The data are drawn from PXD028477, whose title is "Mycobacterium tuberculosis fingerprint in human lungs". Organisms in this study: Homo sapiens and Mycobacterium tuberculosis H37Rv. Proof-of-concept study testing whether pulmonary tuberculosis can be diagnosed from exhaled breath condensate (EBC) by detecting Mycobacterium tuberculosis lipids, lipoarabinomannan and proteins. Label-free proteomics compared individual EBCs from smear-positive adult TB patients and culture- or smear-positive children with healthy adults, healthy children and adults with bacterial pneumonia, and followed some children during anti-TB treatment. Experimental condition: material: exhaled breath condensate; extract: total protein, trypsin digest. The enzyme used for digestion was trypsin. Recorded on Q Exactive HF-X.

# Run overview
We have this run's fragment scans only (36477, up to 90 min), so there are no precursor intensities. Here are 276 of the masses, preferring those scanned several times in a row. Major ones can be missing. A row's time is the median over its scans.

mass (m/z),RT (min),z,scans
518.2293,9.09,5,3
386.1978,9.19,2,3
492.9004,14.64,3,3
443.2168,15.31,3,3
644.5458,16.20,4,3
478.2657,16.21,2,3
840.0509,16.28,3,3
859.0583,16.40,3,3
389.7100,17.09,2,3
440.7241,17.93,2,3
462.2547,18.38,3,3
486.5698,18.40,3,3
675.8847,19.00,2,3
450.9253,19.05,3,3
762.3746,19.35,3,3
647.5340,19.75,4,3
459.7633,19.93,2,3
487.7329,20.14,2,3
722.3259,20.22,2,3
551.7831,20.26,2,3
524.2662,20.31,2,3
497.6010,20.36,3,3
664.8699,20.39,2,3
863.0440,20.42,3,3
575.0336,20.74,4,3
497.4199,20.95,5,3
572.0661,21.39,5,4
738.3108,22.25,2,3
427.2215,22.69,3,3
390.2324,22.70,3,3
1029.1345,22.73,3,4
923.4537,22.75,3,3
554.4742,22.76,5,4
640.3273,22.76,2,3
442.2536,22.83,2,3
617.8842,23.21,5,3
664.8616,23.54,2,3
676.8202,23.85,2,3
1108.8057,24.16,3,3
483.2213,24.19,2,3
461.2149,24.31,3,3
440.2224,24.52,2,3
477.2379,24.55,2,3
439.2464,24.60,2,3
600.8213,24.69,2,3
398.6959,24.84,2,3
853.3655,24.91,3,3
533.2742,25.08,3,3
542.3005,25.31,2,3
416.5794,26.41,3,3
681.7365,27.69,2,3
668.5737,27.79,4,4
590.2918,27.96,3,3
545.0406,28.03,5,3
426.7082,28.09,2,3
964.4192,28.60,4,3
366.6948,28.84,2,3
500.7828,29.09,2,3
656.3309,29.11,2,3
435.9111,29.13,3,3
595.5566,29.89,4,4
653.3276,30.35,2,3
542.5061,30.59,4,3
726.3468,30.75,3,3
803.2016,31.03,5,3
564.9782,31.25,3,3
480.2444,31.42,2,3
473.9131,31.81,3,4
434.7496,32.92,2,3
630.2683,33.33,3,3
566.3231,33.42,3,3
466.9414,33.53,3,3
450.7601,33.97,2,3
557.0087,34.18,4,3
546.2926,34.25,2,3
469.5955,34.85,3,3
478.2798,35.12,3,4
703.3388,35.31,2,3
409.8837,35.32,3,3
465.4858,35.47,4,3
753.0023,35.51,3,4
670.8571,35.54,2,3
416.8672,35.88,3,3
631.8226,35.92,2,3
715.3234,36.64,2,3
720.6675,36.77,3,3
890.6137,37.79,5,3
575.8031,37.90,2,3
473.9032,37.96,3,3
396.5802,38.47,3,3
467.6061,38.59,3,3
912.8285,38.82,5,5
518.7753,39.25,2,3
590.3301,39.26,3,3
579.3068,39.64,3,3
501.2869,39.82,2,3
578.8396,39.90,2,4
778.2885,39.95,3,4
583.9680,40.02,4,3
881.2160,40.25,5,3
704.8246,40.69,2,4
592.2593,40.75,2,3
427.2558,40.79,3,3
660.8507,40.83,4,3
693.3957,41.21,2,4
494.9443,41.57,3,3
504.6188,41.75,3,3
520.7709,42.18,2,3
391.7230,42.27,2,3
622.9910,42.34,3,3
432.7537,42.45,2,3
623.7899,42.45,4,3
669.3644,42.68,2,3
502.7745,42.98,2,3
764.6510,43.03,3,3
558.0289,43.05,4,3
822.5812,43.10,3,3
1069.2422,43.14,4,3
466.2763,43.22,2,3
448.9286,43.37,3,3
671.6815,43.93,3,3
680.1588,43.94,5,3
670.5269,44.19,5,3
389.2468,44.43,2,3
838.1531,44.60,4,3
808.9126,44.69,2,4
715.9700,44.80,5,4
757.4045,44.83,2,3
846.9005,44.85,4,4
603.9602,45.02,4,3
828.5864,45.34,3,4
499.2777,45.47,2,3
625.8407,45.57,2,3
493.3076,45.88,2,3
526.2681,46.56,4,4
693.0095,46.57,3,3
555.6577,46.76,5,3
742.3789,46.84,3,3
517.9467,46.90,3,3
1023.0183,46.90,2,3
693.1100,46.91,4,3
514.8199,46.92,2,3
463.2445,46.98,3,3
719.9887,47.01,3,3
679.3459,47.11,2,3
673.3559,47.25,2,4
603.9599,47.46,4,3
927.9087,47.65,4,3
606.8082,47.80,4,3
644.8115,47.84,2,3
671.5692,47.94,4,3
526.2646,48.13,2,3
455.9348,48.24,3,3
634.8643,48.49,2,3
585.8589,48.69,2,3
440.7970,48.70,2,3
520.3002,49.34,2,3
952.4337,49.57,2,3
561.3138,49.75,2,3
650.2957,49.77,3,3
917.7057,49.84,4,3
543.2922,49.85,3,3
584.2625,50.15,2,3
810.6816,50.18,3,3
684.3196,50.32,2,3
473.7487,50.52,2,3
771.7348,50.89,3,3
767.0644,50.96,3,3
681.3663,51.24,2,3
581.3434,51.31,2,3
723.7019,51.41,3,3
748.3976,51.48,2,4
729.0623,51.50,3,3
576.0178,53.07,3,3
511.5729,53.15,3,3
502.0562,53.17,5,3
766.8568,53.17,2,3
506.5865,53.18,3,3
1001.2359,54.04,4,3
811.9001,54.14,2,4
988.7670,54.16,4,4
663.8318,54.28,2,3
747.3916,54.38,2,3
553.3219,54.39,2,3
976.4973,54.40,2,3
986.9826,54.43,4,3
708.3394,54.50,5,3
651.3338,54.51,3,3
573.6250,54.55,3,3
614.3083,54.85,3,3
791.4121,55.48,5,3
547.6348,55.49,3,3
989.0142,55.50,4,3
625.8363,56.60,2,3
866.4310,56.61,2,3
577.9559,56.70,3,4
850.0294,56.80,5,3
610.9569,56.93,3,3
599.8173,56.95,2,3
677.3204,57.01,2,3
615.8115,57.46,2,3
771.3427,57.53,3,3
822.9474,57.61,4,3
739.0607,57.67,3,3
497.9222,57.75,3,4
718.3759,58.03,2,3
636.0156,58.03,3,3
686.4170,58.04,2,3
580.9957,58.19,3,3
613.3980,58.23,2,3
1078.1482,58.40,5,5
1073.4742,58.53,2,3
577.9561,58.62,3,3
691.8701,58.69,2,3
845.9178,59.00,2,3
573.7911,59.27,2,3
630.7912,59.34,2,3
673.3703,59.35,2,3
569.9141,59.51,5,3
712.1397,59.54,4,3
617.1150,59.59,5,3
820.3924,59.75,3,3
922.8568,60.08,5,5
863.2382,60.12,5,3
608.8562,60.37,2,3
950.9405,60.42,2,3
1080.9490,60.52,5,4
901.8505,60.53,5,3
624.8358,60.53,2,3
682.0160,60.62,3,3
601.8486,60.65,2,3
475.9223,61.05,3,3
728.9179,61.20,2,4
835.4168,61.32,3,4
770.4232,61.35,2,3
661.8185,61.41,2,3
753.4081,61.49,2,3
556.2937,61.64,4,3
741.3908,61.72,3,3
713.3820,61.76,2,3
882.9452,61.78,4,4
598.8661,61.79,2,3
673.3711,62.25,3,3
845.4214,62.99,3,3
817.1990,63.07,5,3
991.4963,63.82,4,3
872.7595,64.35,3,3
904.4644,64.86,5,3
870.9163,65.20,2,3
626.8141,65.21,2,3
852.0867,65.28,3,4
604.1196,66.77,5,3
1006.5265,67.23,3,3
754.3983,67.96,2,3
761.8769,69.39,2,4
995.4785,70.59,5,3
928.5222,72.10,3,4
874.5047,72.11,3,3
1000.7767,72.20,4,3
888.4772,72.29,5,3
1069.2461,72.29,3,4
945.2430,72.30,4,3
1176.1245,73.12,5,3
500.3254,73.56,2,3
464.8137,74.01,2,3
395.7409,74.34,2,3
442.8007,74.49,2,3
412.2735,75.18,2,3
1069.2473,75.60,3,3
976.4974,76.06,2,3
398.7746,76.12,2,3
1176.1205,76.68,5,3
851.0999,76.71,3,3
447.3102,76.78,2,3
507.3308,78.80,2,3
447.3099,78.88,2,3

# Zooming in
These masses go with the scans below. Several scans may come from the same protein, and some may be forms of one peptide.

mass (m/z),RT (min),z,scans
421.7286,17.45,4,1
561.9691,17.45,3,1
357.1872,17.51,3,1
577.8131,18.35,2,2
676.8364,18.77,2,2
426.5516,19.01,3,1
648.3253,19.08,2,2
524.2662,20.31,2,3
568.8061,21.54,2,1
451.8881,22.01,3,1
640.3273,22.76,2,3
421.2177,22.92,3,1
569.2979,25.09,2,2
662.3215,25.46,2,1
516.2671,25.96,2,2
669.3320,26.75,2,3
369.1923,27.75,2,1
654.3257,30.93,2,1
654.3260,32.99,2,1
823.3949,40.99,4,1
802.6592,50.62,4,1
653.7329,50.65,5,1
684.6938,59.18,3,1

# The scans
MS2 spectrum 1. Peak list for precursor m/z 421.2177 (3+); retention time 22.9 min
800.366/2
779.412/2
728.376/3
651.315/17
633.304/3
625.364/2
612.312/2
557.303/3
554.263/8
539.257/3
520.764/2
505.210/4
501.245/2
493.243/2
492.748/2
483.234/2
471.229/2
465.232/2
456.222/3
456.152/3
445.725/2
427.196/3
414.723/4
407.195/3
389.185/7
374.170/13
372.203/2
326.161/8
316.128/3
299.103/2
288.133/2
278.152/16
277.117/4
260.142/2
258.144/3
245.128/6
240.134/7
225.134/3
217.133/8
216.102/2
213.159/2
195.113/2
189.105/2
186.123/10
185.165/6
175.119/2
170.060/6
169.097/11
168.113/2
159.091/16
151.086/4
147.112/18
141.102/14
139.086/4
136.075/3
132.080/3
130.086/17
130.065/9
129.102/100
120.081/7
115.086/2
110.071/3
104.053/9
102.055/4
Hits: {"GKWE(-18.01)KPFEMK": 0.90}
Marked peaks: {"102.055": "E immonium", "104.053": "M immonium", "120.081": "F immonium", "129.102": "y1-H2O+", "130.086": "y1-NH3+", "147.112": "y1+", "159.091": "W immonium", "168.113": "b2-H2O+", "169.097": "b2-NH3+", "186.123": "b2+", "260.142": "y2-H2O+", "278.152": "y2+", "326.161": "y5++", "372.203": "b3+", "374.170": "internal-PFE", "389.185": "y3-H2O+", "407.195": "y3+", "445.725": "y7++", "483.234": "b4+", "492.748": "b8++", "505.210": "internal-PFEM", "554.263": "y4+", "633.304": "y5-H2O+", "651.315": "y5+", "779.412": "y6+"}

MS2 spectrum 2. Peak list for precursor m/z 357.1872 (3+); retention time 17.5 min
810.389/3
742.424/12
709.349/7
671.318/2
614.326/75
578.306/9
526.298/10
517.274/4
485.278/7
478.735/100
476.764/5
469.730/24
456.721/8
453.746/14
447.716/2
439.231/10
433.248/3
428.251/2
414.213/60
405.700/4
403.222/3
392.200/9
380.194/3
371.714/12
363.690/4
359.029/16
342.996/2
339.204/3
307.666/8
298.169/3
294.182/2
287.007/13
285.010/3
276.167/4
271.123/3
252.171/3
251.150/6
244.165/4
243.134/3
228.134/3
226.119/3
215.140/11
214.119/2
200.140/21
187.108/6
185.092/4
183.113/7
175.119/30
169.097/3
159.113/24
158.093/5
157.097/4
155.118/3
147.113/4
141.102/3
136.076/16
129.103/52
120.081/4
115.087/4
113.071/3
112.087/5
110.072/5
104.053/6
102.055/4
Hits: {"LK(+162.05)SSMVDK": 0.20, "LKSSMVDK(+162.05)": 0.20}
These differ only in where the modification sits.
From: Coagulation factor V (F5, P12259), if the peptide is right
Marked peaks for the first candidate: {"104.053": "M immonium", "129.103": "y1-H2O+", "147.113": "y1+", "469.730": "y7-H2O++", "478.735": "y7++", "578.306": "b4+", "709.349": "b5+"}

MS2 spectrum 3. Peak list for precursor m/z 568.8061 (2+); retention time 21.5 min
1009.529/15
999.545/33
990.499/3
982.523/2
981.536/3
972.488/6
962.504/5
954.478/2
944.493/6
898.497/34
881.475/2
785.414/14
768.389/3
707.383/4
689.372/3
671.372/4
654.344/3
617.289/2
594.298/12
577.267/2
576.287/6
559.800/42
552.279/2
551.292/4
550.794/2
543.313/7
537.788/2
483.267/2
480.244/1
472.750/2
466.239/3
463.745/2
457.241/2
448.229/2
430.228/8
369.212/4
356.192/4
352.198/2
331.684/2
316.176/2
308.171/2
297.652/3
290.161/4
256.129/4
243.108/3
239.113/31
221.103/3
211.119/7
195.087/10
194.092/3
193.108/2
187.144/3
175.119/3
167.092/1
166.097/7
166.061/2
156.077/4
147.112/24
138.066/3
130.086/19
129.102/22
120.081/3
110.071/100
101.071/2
Hits: {"HTLNQID(-18.01)SVK": 0.60, "HTLNQIDS(-18.01)VK": 0.25}
These differ only in where the modification sits.
Marked peaks for the first candidate: {"101.071": "Q immonium", "110.071": "H immonium", "129.102": "y1-H2O+", "130.086": "y1-NH3+", "147.112": "y1+", "211.119": "a2+", "221.103": "b2-H2O+", "239.113": "b2+", "243.108": "internal-NQ", "297.652": "b5++", "352.198": "b3+", "356.192": "internal-LNQ", "430.228": "y4+", "448.229": "b4-H2O+", "457.241": "internal-TLNQ", "466.239": "b4+", "543.313": "y5+", "559.800": "precursor-H2O++", "576.287": "b5-H2O+", "577.267": "b5-NH3+", "594.298": "b5+", "654.344": "y6-NH3+", "671.372": "y6+", "689.372": "b6-H2O+", "707.383": "b6+", "768.389": "y7-NH3+", "785.414": "y7+", "881.475": "y8-NH3+", "898.497": "y8+", "962.504": "a9+", "972.488": "b9-H2O+", "981.536": "y9-H2O+", "982.523": "y9-NH3+", "990.499": "b9+", "999.545": "y9+"}

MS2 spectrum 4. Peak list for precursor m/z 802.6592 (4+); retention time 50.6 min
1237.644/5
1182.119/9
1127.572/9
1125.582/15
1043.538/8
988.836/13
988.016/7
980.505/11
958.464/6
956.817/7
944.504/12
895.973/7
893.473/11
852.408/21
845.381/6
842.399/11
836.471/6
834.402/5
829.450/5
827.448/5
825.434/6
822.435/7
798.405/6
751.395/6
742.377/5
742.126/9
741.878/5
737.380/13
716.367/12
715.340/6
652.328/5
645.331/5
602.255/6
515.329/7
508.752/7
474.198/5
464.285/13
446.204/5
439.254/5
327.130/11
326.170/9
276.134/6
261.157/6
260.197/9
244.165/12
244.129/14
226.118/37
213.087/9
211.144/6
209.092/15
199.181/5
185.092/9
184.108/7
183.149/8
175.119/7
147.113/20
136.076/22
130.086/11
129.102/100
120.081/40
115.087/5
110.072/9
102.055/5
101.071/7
Hits: {"DKPDNFQLFQSPHGKDLLFKDSADGFLK": 0.99}
Marked peaks: {"101.071": "Q immonium", "110.072": "H immonium", "120.081": "F immonium", "129.102": "y1-H2O+", "130.086": "y1-NH3+", "147.113": "y1+", "185.092": "internal-SP", "213.087": "internal-PD", "226.118": "b2-H2O+", "244.129": "b2+", "260.197": "y2+", "276.134": "internal-FQ", "327.130": "internal-PDN", "464.285": "y4+", "474.198": "internal-PDNF", "602.255": "internal-PDNFQ", "715.340": "internal-PDNFQL", "737.380": "y7+", "741.878": "y26++++", "742.126": "y26++++ isotope", "742.377": "y26++++ 2nd isotope", "798.405": "precursor-NH3++++", "827.448": "y15++", "834.402": "y8-H2O+", "845.381": "b7+", "852.408": "y8+", "895.973": "y16++", "944.504": "y17++", "958.464": "b8+", "980.505": "y9+", "988.016": "y18++", "988.836": "y26+++", "1043.538": "y19-NH3++", "1125.582": "y20++", "1127.572": "y10+", "1182.119": "y21++", "1237.644": "y22-NH3++"}

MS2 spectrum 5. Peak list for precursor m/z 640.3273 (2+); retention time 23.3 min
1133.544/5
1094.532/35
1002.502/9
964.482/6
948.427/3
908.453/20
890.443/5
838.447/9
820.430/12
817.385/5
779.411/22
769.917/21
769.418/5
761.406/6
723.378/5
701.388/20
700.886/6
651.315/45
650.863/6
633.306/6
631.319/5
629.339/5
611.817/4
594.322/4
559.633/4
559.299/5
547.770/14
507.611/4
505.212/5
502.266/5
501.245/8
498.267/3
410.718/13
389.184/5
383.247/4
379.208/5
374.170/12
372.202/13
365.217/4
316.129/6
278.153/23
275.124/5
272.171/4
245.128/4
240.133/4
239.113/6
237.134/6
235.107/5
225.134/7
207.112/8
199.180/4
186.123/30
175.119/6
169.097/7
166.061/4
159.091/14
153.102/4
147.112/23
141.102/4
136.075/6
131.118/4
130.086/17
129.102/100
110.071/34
Compared with scan 1, this peptide measures about 18.01 Da heavier. Shared peaks include that scan's b2+, b3+, y1+, y2+, y5+ and y6+. Moved by the same mass: scan 1's b4+ to 501.245.
Hits: {"GKWEKPFEMK": 0.99}
Marked peaks: {"129.102": "y1-H2O+", "130.086": "y1-NH3+", "147.112": "y1+", "159.091": "W immonium", "169.097": "b2-NH3+", "186.123": "b2+", "245.128": "internal-PF", "278.153": "y2+", "316.129": "internal-WE", "372.202": "b3+", "374.170": "internal-PFE", "389.184": "y3-H2O+", "501.245": "b4+", "502.266": "internal-EKPF", "505.212": "internal-PFEM", "547.770": "y8++", "611.817": "y9++", "629.339": "b5+", "631.319": "precursor-H2O++", "633.306": "y5-H2O+", "651.315": "y5+", "761.406": "y6-H2O+", "779.411": "y6+", "890.443": "y7-H2O+", "908.453": "y7+", "1002.502": "b8+", "1094.532": "y8+", "1133.544": "b9+"}

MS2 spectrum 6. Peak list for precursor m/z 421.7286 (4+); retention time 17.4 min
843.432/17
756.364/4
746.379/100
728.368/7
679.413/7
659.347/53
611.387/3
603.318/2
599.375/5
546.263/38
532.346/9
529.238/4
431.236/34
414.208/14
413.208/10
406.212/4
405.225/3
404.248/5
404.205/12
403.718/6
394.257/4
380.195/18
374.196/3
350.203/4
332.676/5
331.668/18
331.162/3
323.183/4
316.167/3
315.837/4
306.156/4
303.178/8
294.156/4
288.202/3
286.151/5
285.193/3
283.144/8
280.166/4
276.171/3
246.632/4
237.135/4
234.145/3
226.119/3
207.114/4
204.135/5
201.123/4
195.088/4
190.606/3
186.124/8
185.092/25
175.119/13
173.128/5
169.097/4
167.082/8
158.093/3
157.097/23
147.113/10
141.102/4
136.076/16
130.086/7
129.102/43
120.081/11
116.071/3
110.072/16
Hits: {"KGHVSFK(+57.02)PSLDQQR": 0.50, "KGH(+57.02)VSFKPSLDQQR": 0.10}
These differ only in where the modification sits.
Marked peaks for the first candidate: {"110.072": "H immonium", "120.081": "F immonium", "157.097": "internal-PS-CO", "158.093": "y1-NH3+", "167.082": "internal-PS-H2O", "169.097": "b2-NH3+", "173.128": "internal-SL-CO", "175.119": "y1+", "185.092": "internal-PS", "186.124": "b2+", "195.088": "internal-GH", "201.123": "internal-SL", "237.135": "internal-HV", "246.632": "b5-NH3++", "286.151": "y2-NH3+", "294.156": "internal-GHV", "303.178": "y2+", "306.156": "b3-NH3+", "323.183": "b3+", "405.225": "b4-NH3+", "414.208": "y3-NH3+", "431.236": "y3+", "529.238": "y4-NH3+", "546.263": "y4+", "659.347": "y5+", "728.368": "y6-H2O+", "746.379": "y6+", "843.432": "y7+"}

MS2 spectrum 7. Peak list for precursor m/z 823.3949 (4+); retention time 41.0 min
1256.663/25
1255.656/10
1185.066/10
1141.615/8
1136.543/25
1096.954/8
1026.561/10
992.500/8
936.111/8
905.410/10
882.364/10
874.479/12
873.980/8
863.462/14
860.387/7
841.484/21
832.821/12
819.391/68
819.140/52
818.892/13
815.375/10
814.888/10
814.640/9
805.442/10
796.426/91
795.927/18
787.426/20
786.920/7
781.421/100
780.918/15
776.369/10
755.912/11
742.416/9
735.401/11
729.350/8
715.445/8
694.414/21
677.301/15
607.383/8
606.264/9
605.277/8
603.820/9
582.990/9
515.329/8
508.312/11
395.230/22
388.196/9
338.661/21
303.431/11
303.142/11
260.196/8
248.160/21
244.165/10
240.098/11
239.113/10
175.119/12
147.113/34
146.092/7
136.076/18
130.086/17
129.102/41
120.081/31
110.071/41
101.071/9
Hits: {"QQTQHAVEGDC(+119.00)DIHVLKQDGQFSVLFTK": 0.35}
Marked peaks: {"101.071": "a1+", "110.071": "H immonium", "120.081": "F immonium", "129.102": "y1-H2O+", "130.086": "y1-NH3+", "147.113": "y1+", "239.113": "b2-H2O+", "240.098": "b2-NH3+", "248.160": "y2+", "303.142": "b5-H2O++", "338.661": "b6-H2O++", "388.196": "b7-H2O++", "395.230": "y3+", "508.312": "y4+", "582.990": "y15+++", "605.277": "b5-H2O+", "606.264": "b5-NH3+", "607.383": "y5+", "677.301": "b6-NH3+", "694.414": "y6+", "755.912": "y13++", "776.369": "b7-NH3+", "805.442": "y14++", "818.892": "precursor-H2O++++", "819.140": "precursor-NH3++++", "819.391": "precursor-NH3++++ isotope", "832.821": "b14-NH3++", "841.484": "y7+", "873.980": "y15++", "874.479": "y15++ isotope", "882.364": "b15-NH3++", "905.410": "b8-NH3+", "1026.561": "y9+", "1185.066": "y20++"}

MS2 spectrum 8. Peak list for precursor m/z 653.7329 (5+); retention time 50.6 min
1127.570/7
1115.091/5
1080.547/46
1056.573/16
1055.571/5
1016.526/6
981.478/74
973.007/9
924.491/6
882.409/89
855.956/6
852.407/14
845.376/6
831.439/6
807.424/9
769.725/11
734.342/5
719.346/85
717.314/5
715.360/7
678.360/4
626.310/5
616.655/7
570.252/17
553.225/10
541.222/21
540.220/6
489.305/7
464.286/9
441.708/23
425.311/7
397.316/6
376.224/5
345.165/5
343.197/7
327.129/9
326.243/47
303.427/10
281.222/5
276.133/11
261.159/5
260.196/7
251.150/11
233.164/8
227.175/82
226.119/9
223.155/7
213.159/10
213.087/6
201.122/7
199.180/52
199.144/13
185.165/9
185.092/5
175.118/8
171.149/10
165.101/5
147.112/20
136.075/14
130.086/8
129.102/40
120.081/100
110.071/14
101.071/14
Relative to scan 4, this peptide measures about 57.02 Da heavier. Shared peaks include that scan's b7+, y1+, y2+, y4+, y8+ and y10+. Moved by the same mass, divided by the ion's charge: scan 4's y15++ to 855.956, y16++ to 924.491, y17++ to 973.007, y18++ to 1016.526.
Hits: {"DKPDNFQLFQSPHGK(+57.02)DLLFKDSADGFLK": 0.50, "DKPDNFQLFQSPH(+57.02)GKDLLFKDSADGFLK": 0.10, "DKPDNFQLFQSPHGKD(+57.02)LLFKDSADGFLK": 0.05, "DKPDNFQLFQSPHGKDLLFK(+57.02)DSADGFLK": 0.05}
These differ only in where the modification sits.
Marked peaks for the first candidate: {"101.071": "Q immonium", "110.071": "H immonium", "120.081": "F immonium", "129.102": "y1-H2O+", "130.086": "y1-NH3+", "147.112": "y1+", "226.119": "b2-H2O+", "260.196": "y2+", "327.129": "internal-PDN", "464.286": "y4+", "553.225": "b5-NH3+", "570.252": "b5+", "616.655": "y16+++", "717.314": "b6+", "769.725": "y20+++", "807.424": "y21+++", "845.376": "b7+", "852.407": "y8+", "855.956": "y15++", "924.491": "y16++", "973.007": "y17++", "1016.526": "y18++", "1080.547": "y19++", "1127.570": "y10+"}

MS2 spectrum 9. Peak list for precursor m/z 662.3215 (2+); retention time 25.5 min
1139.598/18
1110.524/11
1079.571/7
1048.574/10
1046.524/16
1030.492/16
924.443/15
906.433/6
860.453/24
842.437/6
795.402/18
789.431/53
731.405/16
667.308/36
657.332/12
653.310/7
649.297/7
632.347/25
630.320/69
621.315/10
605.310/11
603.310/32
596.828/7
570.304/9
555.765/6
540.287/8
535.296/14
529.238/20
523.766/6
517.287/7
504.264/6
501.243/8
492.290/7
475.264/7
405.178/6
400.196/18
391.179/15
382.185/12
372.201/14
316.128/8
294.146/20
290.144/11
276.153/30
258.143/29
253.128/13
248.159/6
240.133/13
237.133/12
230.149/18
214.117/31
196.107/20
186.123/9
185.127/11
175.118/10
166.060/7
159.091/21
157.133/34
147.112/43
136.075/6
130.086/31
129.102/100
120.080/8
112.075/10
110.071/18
Hits: {"(+27.99)-GKWEKPFEM(+15.99)K": 0.85}
Marked peaks: {"120.080": "F immonium", "129.102": "y1-H2O+", "130.086": "y1-NH3+", "147.112": "y1+", "159.091": "W immonium", "186.123": "a2+", "196.107": "b2-H2O+", "214.117": "b2+", "230.149": "y2-CH4SO+", "294.146": "y2+", "372.201": "a3+", "382.185": "b3-H2O+", "400.196": "b3+", "405.178": "y3-H2O+", "501.243": "a4+", "523.766": "y8-CH4SO++", "529.238": "b4+", "555.765": "y8++", "603.310": "y5-CH4SO+", "630.320": "precursor-CH4SO++", "649.297": "y5-H2O+", "653.310": "precursor-H2O++", "657.332": "b5+", "667.308": "y5+", "731.405": "y6-CH4SO+", "795.402": "y6+", "906.433": "y7-H2O+", "924.443": "y7+", "1030.492": "b8+", "1046.524": "y8-CH4SO+", "1110.524": "y8+"}

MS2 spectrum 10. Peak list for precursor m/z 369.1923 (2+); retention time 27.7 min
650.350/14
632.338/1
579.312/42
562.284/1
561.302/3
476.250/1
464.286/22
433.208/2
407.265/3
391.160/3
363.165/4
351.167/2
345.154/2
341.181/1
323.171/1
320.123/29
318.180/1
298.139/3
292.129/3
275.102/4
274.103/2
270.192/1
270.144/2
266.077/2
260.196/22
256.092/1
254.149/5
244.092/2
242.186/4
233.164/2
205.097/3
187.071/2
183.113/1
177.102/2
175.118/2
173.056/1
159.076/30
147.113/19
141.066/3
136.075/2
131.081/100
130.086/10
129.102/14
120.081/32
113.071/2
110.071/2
Relative to scan 4, this peptide measures about 2470.24 Da lighter. The peaks in common include scan 4's y1+, y2+ and y4+.
Hits: {"SADGFLK": 0.90}
Marked peaks: {"120.081": "F immonium", "129.102": "y1-H2O+", "130.086": "y1-NH3+", "131.081": "a2+", "141.066": "b2-H2O+", "147.113": "y1+", "159.076": "b2+", "173.056": "internal-DG", "177.102": "internal-GF-CO", "187.071": "internal-AD", "205.097": "internal-GF", "242.186": "y2-H2O+", "244.092": "internal-ADG", "256.092": "b3-H2O+", "260.196": "y2+", "274.103": "b3+", "318.180": "internal-GFL", "320.123": "internal-DGF", "391.160": "internal-ADGF", "407.265": "y3+", "433.208": "internal-DGFL", "464.286": "y4+", "561.302": "y5-H2O+", "562.284": "y5-NH3+", "579.312": "y5+", "632.338": "y6-H2O+", "650.350": "y6+"}

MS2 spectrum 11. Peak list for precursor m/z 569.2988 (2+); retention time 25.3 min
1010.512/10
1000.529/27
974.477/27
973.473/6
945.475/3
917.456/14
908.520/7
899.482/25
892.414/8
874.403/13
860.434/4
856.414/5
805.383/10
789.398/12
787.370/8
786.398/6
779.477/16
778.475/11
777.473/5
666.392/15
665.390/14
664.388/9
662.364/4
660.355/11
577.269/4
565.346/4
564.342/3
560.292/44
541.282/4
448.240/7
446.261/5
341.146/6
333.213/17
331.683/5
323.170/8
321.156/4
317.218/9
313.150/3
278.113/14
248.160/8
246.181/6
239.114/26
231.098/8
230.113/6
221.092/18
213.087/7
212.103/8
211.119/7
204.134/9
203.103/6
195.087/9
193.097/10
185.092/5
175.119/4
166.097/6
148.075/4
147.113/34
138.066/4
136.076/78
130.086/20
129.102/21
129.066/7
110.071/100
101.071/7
Hits: {"HTLN(-17.03)QIDSVK": 0.40, "HTLNQ(-17.03)IDSVK": 0.35}
These differ only in where the modification sits.
Marked peaks for the first candidate: {"101.071": "Q immonium", "110.071": "H immonium", "129.102": "y1-H2O+", "130.086": "y1-NH3+", "147.113": "y1+", "211.119": "a2+", "239.114": "b2+", "246.181": "y2+", "333.213": "y3+", "448.240": "y4+", "560.292": "precursor-H2O++", "577.269": "b5+", "786.398": "y7+", "787.370": "b7-H2O+", "805.383": "b7+", "874.403": "b8-H2O+", "892.414": "b8+", "899.482": "y8+", "973.473": "b9-H2O+", "1000.529": "y9+"}

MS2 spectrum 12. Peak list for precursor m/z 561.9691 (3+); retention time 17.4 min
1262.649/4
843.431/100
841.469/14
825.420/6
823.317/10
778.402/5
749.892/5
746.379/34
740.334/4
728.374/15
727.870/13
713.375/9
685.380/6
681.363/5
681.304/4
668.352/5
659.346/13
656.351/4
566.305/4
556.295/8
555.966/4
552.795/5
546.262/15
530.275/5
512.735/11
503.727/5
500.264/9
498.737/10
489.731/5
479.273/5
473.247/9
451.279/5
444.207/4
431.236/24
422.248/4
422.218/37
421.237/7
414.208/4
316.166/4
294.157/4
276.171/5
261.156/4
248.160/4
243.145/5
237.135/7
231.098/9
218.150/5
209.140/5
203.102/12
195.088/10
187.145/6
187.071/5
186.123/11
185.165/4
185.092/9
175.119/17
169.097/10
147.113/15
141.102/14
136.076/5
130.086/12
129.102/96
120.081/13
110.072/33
Hits: {"KGHVSFK(+57.02)PSLDQQR": 0.55, "KGH(+57.02)VSFKPSLDQQR": 0.05}
These differ only in where the modification sits.
Marked peaks for the first candidate: {"110.072": "H immonium", "120.081": "F immonium", "169.097": "b2-NH3+", "175.119": "y1+", "185.092": "internal-PS", "186.123": "b2+", "195.088": "internal-GH", "209.140": "internal-HV-CO", "237.135": "internal-HV", "294.157": "internal-GHV", "414.208": "y3-NH3+", "421.237": "b7++", "422.218": "y7++", "422.248": "b4+", "431.236": "y3+", "444.207": "internal-SLDQ", "500.264": "y12+++", "546.262": "y4+", "555.966": "precursor-H2O+++", "556.295": "precursor-NH3+++", "656.351": "b6+", "659.346": "y5+", "681.363": "y11++", "728.374": "y6-H2O+", "746.379": "y6+", "749.892": "y12++", "778.402": "y13++", "825.420": "y7-H2O+", "841.469": "b7+", "843.431": "y7+", "1262.649": "y10+"}

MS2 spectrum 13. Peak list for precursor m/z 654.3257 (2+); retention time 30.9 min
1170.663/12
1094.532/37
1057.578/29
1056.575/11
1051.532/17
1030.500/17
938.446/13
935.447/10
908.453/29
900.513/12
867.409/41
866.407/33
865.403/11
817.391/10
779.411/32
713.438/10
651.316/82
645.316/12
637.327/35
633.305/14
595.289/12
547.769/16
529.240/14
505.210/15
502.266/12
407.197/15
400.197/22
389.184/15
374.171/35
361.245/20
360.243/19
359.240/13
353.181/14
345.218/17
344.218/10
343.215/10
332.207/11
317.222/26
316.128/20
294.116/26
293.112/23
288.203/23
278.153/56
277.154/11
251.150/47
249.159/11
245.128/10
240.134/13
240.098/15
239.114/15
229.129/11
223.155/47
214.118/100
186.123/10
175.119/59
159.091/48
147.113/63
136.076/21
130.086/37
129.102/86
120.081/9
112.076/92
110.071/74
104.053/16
Against scan 9, this peptide measures about 15.99 Da lighter. The peaks in common include scan 9's b2+, b3+, b4+, b8+ and y1+. Shifted by that mass: that scan's y2+ to 278.153, y5+ to 651.316, y6+ to 779.411, y7+ to 908.453, y8+ to 1094.532.
Hits: {"(+27.99)-GKWEKPFEMK": 0.60, "GK(+27.99)WEKPFEMK": 0.30}
These differ only in where the modification sits.
Marked peaks for the first candidate: {"104.053": "M immonium", "120.081": "F immonium", "129.102": "y1-H2O+", "130.086": "y1-NH3+", "147.113": "y1+", "159.091": "W immonium", "186.123": "a2+", "214.118": "b2+", "278.153": "y2+", "374.171": "internal-PFE", "389.184": "y3-H2O+", "400.197": "b3+", "407.197": "y3+", "502.266": "internal-EKPF", "505.210": "internal-PFEM", "529.240": "b4+", "547.769": "y8++", "633.305": "y5-H2O+", "645.316": "precursor-H2O++", "651.316": "y5+", "779.411": "y6+", "908.453": "y7+", "1030.500": "b8+", "1094.532": "y8+"}

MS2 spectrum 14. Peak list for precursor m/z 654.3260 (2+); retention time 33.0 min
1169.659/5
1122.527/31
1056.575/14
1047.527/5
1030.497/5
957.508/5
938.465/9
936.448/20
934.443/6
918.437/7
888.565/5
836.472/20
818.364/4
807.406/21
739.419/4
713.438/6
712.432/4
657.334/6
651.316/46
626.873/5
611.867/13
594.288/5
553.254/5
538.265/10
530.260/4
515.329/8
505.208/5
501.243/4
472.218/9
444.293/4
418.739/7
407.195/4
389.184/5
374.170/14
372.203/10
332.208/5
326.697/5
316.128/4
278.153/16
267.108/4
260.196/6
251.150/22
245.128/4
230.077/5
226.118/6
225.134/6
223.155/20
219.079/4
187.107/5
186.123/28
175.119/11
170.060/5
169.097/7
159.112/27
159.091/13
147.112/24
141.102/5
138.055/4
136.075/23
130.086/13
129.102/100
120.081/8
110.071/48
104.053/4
Against scan 9, this peptide measures about 15.99 Da lighter. Shared peaks include scan 9's b5+, b8+ and y1+. Moved by the same mass: scan 9's y2+ to 278.153, y5+ to 651.316.
Hits: {"GKWEK(+27.99)PFEMK": 0.90}
Marked peaks: {"104.053": "M immonium", "120.081": "F immonium", "129.102": "y1-H2O+", "130.086": "y1-NH3+", "147.112": "y1+", "159.091": "W immonium", "169.097": "b2-NH3+", "186.123": "b2+", "278.153": "y2+", "372.203": "b3+", "374.170": "internal-PFE", "389.184": "y3-H2O+", "407.195": "y3+", "472.218": "internal-WEK(+27.99)", "501.243": "b4+", "505.208": "internal-PFEM", "530.260": "internal-EK(+27.99)PF", "553.254": "y8-NH3++", "651.316": "y5+", "657.334": "b5+", "807.406": "y6+", "918.437": "y7-H2O+", "936.448": "y7+", "1030.497": "b8+", "1122.527": "y8+"}

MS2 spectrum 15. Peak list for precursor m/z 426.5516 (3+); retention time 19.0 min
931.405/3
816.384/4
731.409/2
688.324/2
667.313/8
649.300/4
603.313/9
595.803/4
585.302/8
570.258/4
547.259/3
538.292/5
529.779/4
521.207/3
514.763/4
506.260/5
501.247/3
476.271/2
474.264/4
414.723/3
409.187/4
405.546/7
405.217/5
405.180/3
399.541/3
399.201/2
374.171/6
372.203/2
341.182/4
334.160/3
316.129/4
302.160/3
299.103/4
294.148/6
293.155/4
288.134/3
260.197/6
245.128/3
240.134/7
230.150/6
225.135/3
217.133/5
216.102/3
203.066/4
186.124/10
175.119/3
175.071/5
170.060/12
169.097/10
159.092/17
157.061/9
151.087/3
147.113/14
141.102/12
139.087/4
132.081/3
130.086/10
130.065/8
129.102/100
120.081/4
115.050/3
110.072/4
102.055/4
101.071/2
Hits: unknown

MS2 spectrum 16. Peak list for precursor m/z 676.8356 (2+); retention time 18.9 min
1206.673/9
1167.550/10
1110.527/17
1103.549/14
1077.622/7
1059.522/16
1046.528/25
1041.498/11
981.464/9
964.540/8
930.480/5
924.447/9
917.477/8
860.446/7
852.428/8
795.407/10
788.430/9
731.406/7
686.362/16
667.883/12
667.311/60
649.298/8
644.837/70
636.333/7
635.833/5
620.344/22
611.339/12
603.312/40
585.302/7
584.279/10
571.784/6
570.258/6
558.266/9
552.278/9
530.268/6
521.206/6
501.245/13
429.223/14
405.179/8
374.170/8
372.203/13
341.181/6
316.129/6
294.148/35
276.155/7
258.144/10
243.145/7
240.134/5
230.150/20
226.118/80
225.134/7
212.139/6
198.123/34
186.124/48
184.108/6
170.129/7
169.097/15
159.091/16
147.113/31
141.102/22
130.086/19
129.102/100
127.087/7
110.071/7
Hits: {"GKWEK(+57.02)PFEM(+15.99)K": 0.40, "GK(+57.02)WEKPFEM(+15.99)K": 0.15, "(+57.02)-GKWEKPFEM(+15.99)K": 0.10, "GKWE(+57.02)KPFEM(+15.99)K": 0.05}
These differ only in where the modification sits.
Marked peaks for the first candidate: {"129.102": "y1-H2O+", "130.086": "y1-NH3+", "147.113": "y1+", "159.091": "W immonium", "169.097": "b2-NH3+", "186.124": "b2+", "230.150": "y2-CH4SO+", "294.148": "y2+", "372.203": "b3+", "374.170": "internal-PFE", "405.179": "y3-H2O+", "501.245": "b4+", "521.206": "internal-PFEM(+15.99)", "530.268": "b8++", "552.278": "y8-CH4SO++", "570.258": "y4+", "584.279": "y8++", "603.312": "y5-CH4SO+", "644.837": "precursor-CH4SO++", "649.298": "y5-H2O+", "667.311": "y5+", "686.362": "b5+", "788.430": "y6-CH4SO+", "852.428": "y6+", "917.477": "y7-CH4SO+", "930.480": "b7+", "981.464": "y7+", "1059.522": "b8+", "1103.549": "y8-CH4SO+", "1167.550": "y8+"}

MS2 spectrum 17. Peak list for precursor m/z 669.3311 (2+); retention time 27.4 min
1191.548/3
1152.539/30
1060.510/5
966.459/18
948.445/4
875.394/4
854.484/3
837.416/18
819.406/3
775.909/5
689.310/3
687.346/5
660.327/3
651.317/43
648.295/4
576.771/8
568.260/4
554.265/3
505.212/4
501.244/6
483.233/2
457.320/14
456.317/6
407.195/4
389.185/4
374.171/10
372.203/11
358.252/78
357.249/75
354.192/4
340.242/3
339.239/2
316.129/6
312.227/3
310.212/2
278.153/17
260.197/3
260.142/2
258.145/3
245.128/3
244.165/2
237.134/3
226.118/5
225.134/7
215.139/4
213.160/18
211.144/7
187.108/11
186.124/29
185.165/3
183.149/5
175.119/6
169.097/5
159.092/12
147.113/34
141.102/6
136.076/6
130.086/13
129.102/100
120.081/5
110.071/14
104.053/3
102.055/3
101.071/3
Compared with scan 5, the neutral mass is about 58.01 Da heavier. Shared peaks include that scan's b2+, b3+, b4+, y1+, y2+ and y5+. Moved by the same mass: scan 5's b5+ to 687.346, b8+ to 1060.510, b9+ to 1191.548, y6+ to 837.416, y7+ to 966.459.
Hits: {"GKWEK(+58.01)PFEMK": 0.75}
Marked peaks: {"102.055": "E immonium", "104.053": "M immonium", "120.081": "F immonium", "129.102": "y1-H2O+", "130.086": "y1-NH3+", "147.113": "y1+", "159.092": "W immonium", "169.097": "b2-NH3+", "186.124": "b2+", "245.128": "internal-PF", "260.142": "y2-H2O+", "278.153": "y2+", "316.129": "internal-WE", "354.192": "b3-H2O+", "372.203": "b3+", "374.171": "internal-PFE", "389.185": "y3-H2O+", "407.195": "y3+", "483.233": "b4-H2O+", "501.244": "b4+", "505.212": "internal-PFEM", "554.265": "y4+", "568.260": "y8-NH3++", "576.771": "y8++", "651.317": "y5+", "660.327": "precursor-H2O++", "687.346": "b5+", "819.406": "y6-H2O+", "837.416": "y6+", "948.445": "y7-H2O+", "966.459": "y7+", "1060.510": "b8+", "1152.539": "y8+", "1191.548": "b9+"}

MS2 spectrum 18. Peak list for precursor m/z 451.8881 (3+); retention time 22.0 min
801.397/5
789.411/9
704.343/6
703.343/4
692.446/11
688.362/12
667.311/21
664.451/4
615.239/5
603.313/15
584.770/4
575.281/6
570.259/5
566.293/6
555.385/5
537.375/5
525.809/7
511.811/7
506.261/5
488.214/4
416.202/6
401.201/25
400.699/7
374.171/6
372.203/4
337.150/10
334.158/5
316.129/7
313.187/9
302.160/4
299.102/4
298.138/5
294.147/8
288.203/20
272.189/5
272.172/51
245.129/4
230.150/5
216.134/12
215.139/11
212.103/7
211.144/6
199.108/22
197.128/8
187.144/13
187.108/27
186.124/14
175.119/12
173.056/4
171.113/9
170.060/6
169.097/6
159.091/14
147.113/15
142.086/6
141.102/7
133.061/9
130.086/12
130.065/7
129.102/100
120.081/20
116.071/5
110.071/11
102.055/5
Compared with scan 9, this peptide measures about 30.01 Da heavier. The peaks in common include that scan's y1+, y2+ and y5+.
Hits: {"GKWEK(+58.01)PFEM(+15.99)K": 0.70}
Marked peaks: {"102.055": "E immonium", "120.081": "F immonium", "129.102": "y1-H2O+", "130.086": "y1-NH3+", "147.113": "y1+", "159.091": "W immonium", "169.097": "b2-NH3+", "186.124": "b2+", "230.150": "y2-CH4SO+", "294.147": "y2+", "302.160": "y5-CH4SO++", "334.158": "y5++", "372.203": "b3+", "506.261": "y4-CH4SO+", "570.259": "y4+", "584.770": "y8++", "603.313": "y5-CH4SO+", "667.311": "y5+", "789.411": "y6-CH4SO+"}

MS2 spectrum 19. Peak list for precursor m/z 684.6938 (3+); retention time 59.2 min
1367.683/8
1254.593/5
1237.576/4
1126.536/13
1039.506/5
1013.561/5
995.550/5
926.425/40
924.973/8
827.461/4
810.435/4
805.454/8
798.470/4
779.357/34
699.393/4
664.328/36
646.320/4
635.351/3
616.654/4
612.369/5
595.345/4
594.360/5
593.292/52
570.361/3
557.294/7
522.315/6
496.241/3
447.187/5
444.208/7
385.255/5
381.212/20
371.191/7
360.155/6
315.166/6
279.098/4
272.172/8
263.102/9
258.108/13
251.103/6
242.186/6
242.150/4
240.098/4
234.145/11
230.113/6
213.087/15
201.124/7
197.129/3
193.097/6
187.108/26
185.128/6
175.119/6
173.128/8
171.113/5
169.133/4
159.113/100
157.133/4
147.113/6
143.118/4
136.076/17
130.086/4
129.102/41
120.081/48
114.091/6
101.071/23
Hits: {"SVQELKLQSLFDAPDFSK": 0.99}
Marked peaks: {"101.071": "Q immonium", "120.081": "F immonium", "129.102": "y1-H2O+", "130.086": "y1-NH3+", "147.113": "y1+", "159.113": "a2+", "173.128": "internal-SL-CO", "187.108": "b2+", "201.124": "internal-SL", "213.087": "internal-PD", "230.113": "internal-QE-CO", "234.145": "y2+", "240.098": "internal-QE-H2O", "242.150": "internal-LQ", "242.186": "internal-LK", "258.108": "internal-QE", "263.102": "internal-FD", "315.166": "b3+", "360.155": "internal-PDF", "371.191": "internal-QEL", "381.212": "y3+", "444.208": "b4+", "447.187": "internal-PDFS", "496.241": "y4+", "557.294": "b5+", "593.292": "y5+", "646.320": "y6-H2O+", "664.328": "y6+", "779.357": "y7+", "798.470": "b7+", "924.973": "y16-NH3++", "926.425": "y8+", "995.550": "b9-H2O+", "1013.561": "b9+", "1039.506": "y9+", "1126.536": "y10+", "1237.576": "y11-NH3+", "1254.593": "y11+", "1367.683": "y12+"}

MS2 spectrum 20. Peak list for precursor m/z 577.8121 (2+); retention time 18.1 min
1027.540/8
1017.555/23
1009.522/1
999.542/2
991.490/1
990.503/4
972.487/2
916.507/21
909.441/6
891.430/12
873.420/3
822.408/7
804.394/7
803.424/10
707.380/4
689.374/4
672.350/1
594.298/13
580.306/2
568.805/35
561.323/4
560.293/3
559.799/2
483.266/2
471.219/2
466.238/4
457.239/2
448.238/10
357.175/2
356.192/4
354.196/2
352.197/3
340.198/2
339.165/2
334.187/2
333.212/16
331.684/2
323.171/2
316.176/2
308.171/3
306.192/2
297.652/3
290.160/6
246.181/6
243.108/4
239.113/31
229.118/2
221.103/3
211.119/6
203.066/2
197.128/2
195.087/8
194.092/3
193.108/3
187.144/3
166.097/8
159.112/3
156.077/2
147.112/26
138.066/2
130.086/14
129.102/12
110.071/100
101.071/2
Hits: {"HTLNQIDSVK": 0.99}
Marked peaks: {"101.071": "Q immonium", "110.071": "H immonium", "129.102": "y1-H2O+", "130.086": "y1-NH3+", "147.112": "y1+", "203.066": "internal-DS", "211.119": "a2+", "221.103": "b2-H2O+", "229.118": "internal-ID", "239.113": "b2+", "243.108": "internal-NQ", "246.181": "y2+", "297.652": "b5++", "333.212": "y3+", "334.187": "b3-H2O+", "352.197": "b3+", "354.196": "b6++", "356.192": "internal-LNQ", "357.175": "internal-QID", "448.238": "y4+", "457.239": "internal-TLNQ", "466.238": "b4+", "471.219": "internal-NQID", "561.323": "y5+", "568.805": "precursor-H2O++", "594.298": "b5+", "672.350": "y6-NH3+", "689.374": "y6+", "707.380": "b6+", "803.424": "y7+", "804.394": "b7-H2O+", "822.408": "b7+", "891.430": "b8-H2O+", "909.441": "b8+", "916.507": "y8+", "990.503": "b9-H2O+", "991.490": "b9-NH3+", "999.542": "y9-H2O+", "1017.555": "y9+"}

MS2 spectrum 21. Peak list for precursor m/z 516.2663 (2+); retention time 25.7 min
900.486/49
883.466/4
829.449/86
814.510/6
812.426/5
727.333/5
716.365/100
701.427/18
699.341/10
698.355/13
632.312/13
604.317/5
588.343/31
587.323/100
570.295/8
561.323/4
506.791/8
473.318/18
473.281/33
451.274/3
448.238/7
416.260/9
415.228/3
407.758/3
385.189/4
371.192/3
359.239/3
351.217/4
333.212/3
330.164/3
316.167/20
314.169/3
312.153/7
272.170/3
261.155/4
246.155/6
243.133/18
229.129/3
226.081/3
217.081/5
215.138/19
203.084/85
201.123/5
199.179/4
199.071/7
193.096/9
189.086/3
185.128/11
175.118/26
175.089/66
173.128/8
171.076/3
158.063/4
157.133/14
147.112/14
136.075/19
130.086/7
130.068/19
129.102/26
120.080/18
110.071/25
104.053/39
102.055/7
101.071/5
Hits: {"MALENGGLAR": 0.99}
Marked peaks: {"102.055": "E immonium", "104.053": "M immonium", "157.133": "internal-AL-CO", "175.089": "a2+", "175.118": "y1+", "185.128": "internal-AL", "203.084": "b2+", "215.138": "internal-LE-CO", "229.129": "y2-NH3+", "243.133": "internal-LE", "246.155": "y2+", "314.169": "internal-ALE", "316.167": "b3+", "359.239": "y3+", "415.228": "y8++", "416.260": "y4+", "473.281": "y5+", "570.295": "y6-NH3+", "587.323": "y6+", "698.355": "y7-H2O+", "699.341": "y7-NH3+", "716.365": "y7+", "812.426": "y8-NH3+", "829.449": "y8+", "883.466": "y9-NH3+", "900.486": "y9+"}

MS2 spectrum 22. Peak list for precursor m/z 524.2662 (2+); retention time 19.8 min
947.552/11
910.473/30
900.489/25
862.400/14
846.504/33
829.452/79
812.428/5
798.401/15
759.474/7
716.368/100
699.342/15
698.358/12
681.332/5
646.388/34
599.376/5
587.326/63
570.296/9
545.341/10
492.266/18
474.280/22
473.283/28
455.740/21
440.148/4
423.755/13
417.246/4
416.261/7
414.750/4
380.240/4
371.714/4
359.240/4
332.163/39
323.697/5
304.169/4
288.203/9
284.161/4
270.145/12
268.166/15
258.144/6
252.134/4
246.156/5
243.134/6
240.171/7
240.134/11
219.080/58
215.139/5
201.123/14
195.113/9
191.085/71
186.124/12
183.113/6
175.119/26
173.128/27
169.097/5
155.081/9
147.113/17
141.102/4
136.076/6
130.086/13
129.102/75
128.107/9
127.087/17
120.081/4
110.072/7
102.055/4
Relative to scan 21, this peptide measures about 16.00 Da heavier. Shared peaks include that scan's y2+, y3+, y4+, y5+, y6+, y7+, y8+ and y9+. Shifted by that mass: scan 21's b2+ to 219.080, b3+ to 332.163.
Hits: {"M(+15.99)ALENGGLAR": 0.99}
Marked peaks: {"102.055": "E immonium", "155.081": "b2-CH4SO+", "175.119": "y1+", "191.085": "a2+", "215.139": "internal-LE-CO", "219.080": "b2+", "243.134": "internal-LE", "246.156": "y2+", "268.166": "b3-CH4SO+", "304.169": "a3+", "332.163": "b3+", "359.240": "y3+", "416.261": "y4+", "473.283": "y5+", "492.266": "precursor-CH4SO++", "570.296": "y6-NH3+", "587.326": "y6+", "698.358": "y7-H2O+", "699.342": "y7-NH3+", "716.368": "y7+", "812.428": "y8-NH3+", "829.452": "y8+", "900.489": "y9+"}

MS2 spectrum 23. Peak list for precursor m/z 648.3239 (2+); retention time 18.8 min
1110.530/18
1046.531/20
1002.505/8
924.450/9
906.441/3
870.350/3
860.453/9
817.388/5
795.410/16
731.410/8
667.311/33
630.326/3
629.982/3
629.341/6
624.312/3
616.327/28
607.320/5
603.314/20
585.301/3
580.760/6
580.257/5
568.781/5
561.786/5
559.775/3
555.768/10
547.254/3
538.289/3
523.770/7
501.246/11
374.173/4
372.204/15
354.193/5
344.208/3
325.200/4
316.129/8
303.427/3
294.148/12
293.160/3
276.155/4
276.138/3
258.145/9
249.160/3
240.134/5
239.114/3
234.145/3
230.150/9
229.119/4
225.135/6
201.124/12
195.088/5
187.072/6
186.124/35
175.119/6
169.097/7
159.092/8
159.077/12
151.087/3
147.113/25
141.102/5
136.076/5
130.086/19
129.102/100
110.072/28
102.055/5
Against scan 5, this peptide measures about 15.99 Da heavier. Shared peaks include that scan's b2+, b3+, b4+, b5+, b8+ and y1+. Moved by the same mass: scan 5's y2+ to 294.148, y5+ to 667.311, y6+ to 795.410, y7+ to 924.450, y8+ to 1110.530.
Hits: {"GKWEKPFEM(+15.99)K": 0.99}
Marked peaks: {"102.055": "E immonium", "129.102": "y1-H2O+", "130.086": "y1-NH3+", "147.113": "y1+", "159.092": "W immonium", "169.097": "b2-NH3+", "186.124": "b2+", "230.150": "y2-CH4SO+", "276.138": "y2-H2O+", "294.148": "y2+", "344.208": "a3+", "354.193": "b3-H2O+", "372.204": "b3+", "374.173": "internal-PFE", "501.246": "b4+", "523.770": "y8-CH4SO++", "547.254": "y8-NH3++", "555.768": "y8++", "603.314": "y5-CH4SO+", "616.327": "precursor-CH4SO++", "629.341": "b5+", "667.311": "y5+", "731.410": "y6-CH4SO+", "795.410": "y6+", "860.453": "y7-CH4SO+", "906.441": "y7-H2O+", "924.450": "y7+", "1002.505": "b8+", "1046.531": "y8-CH4SO+", "1110.530": "y8+"}

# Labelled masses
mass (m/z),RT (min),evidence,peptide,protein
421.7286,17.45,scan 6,KGHVSFK(+57.02)PSLDQQR (uncertain),-
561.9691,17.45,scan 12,KGHVSFK(+57.02)PSLDQQR (uncertain),-
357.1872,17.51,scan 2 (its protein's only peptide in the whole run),LK(+162.05)SSMVDK (only a guess),"F5, if the peptide is right (rests on one peptide)"
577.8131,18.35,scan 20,HTLNQIDSVK,-
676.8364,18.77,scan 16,GKWEK(+57.02)PFEM(+15.99)K (only a guess),-
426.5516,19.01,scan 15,no label,-
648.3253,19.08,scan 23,GKWEKPFEM(+15.99)K,-
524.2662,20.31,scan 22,M(+15.99)ALENGGLAR,-
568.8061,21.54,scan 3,HTLNQID(-18.01)SVK (site uncertain),-
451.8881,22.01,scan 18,GKWEK(+58.01)PFEM(+15.99)K (uncertain),-
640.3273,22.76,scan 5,GKWEKPFEMK,-
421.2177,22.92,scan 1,GKWE(-18.01)KPFEMK,-
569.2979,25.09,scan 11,HTLN(-17.03)QIDSVK (only a guess),-
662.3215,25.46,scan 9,(+27.99)-GKWEKPFEM(+15.99)K,-
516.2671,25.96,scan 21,MALENGGLAR,-
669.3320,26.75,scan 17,GKWEK(+58.01)PFEMK (uncertain),-
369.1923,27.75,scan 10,SADGFLK,-
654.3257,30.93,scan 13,(+27.99)-GKWEKPFEMK (site uncertain),-
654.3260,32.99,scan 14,GKWEK(+27.99)PFEMK,-
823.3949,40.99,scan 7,QQTQHAVEGDC(+119.00)DIHVLKQDGQFSVLFTK (only a guess),-
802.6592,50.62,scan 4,DKPDNFQLFQSPHGKDLLFKDSADGFLK,-
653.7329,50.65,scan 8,DKPDNFQLFQSPHGK(+57.02)DLLFKDSADGFLK (uncertain),-
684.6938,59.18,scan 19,SVQELKLQSLFDAPDFSK,-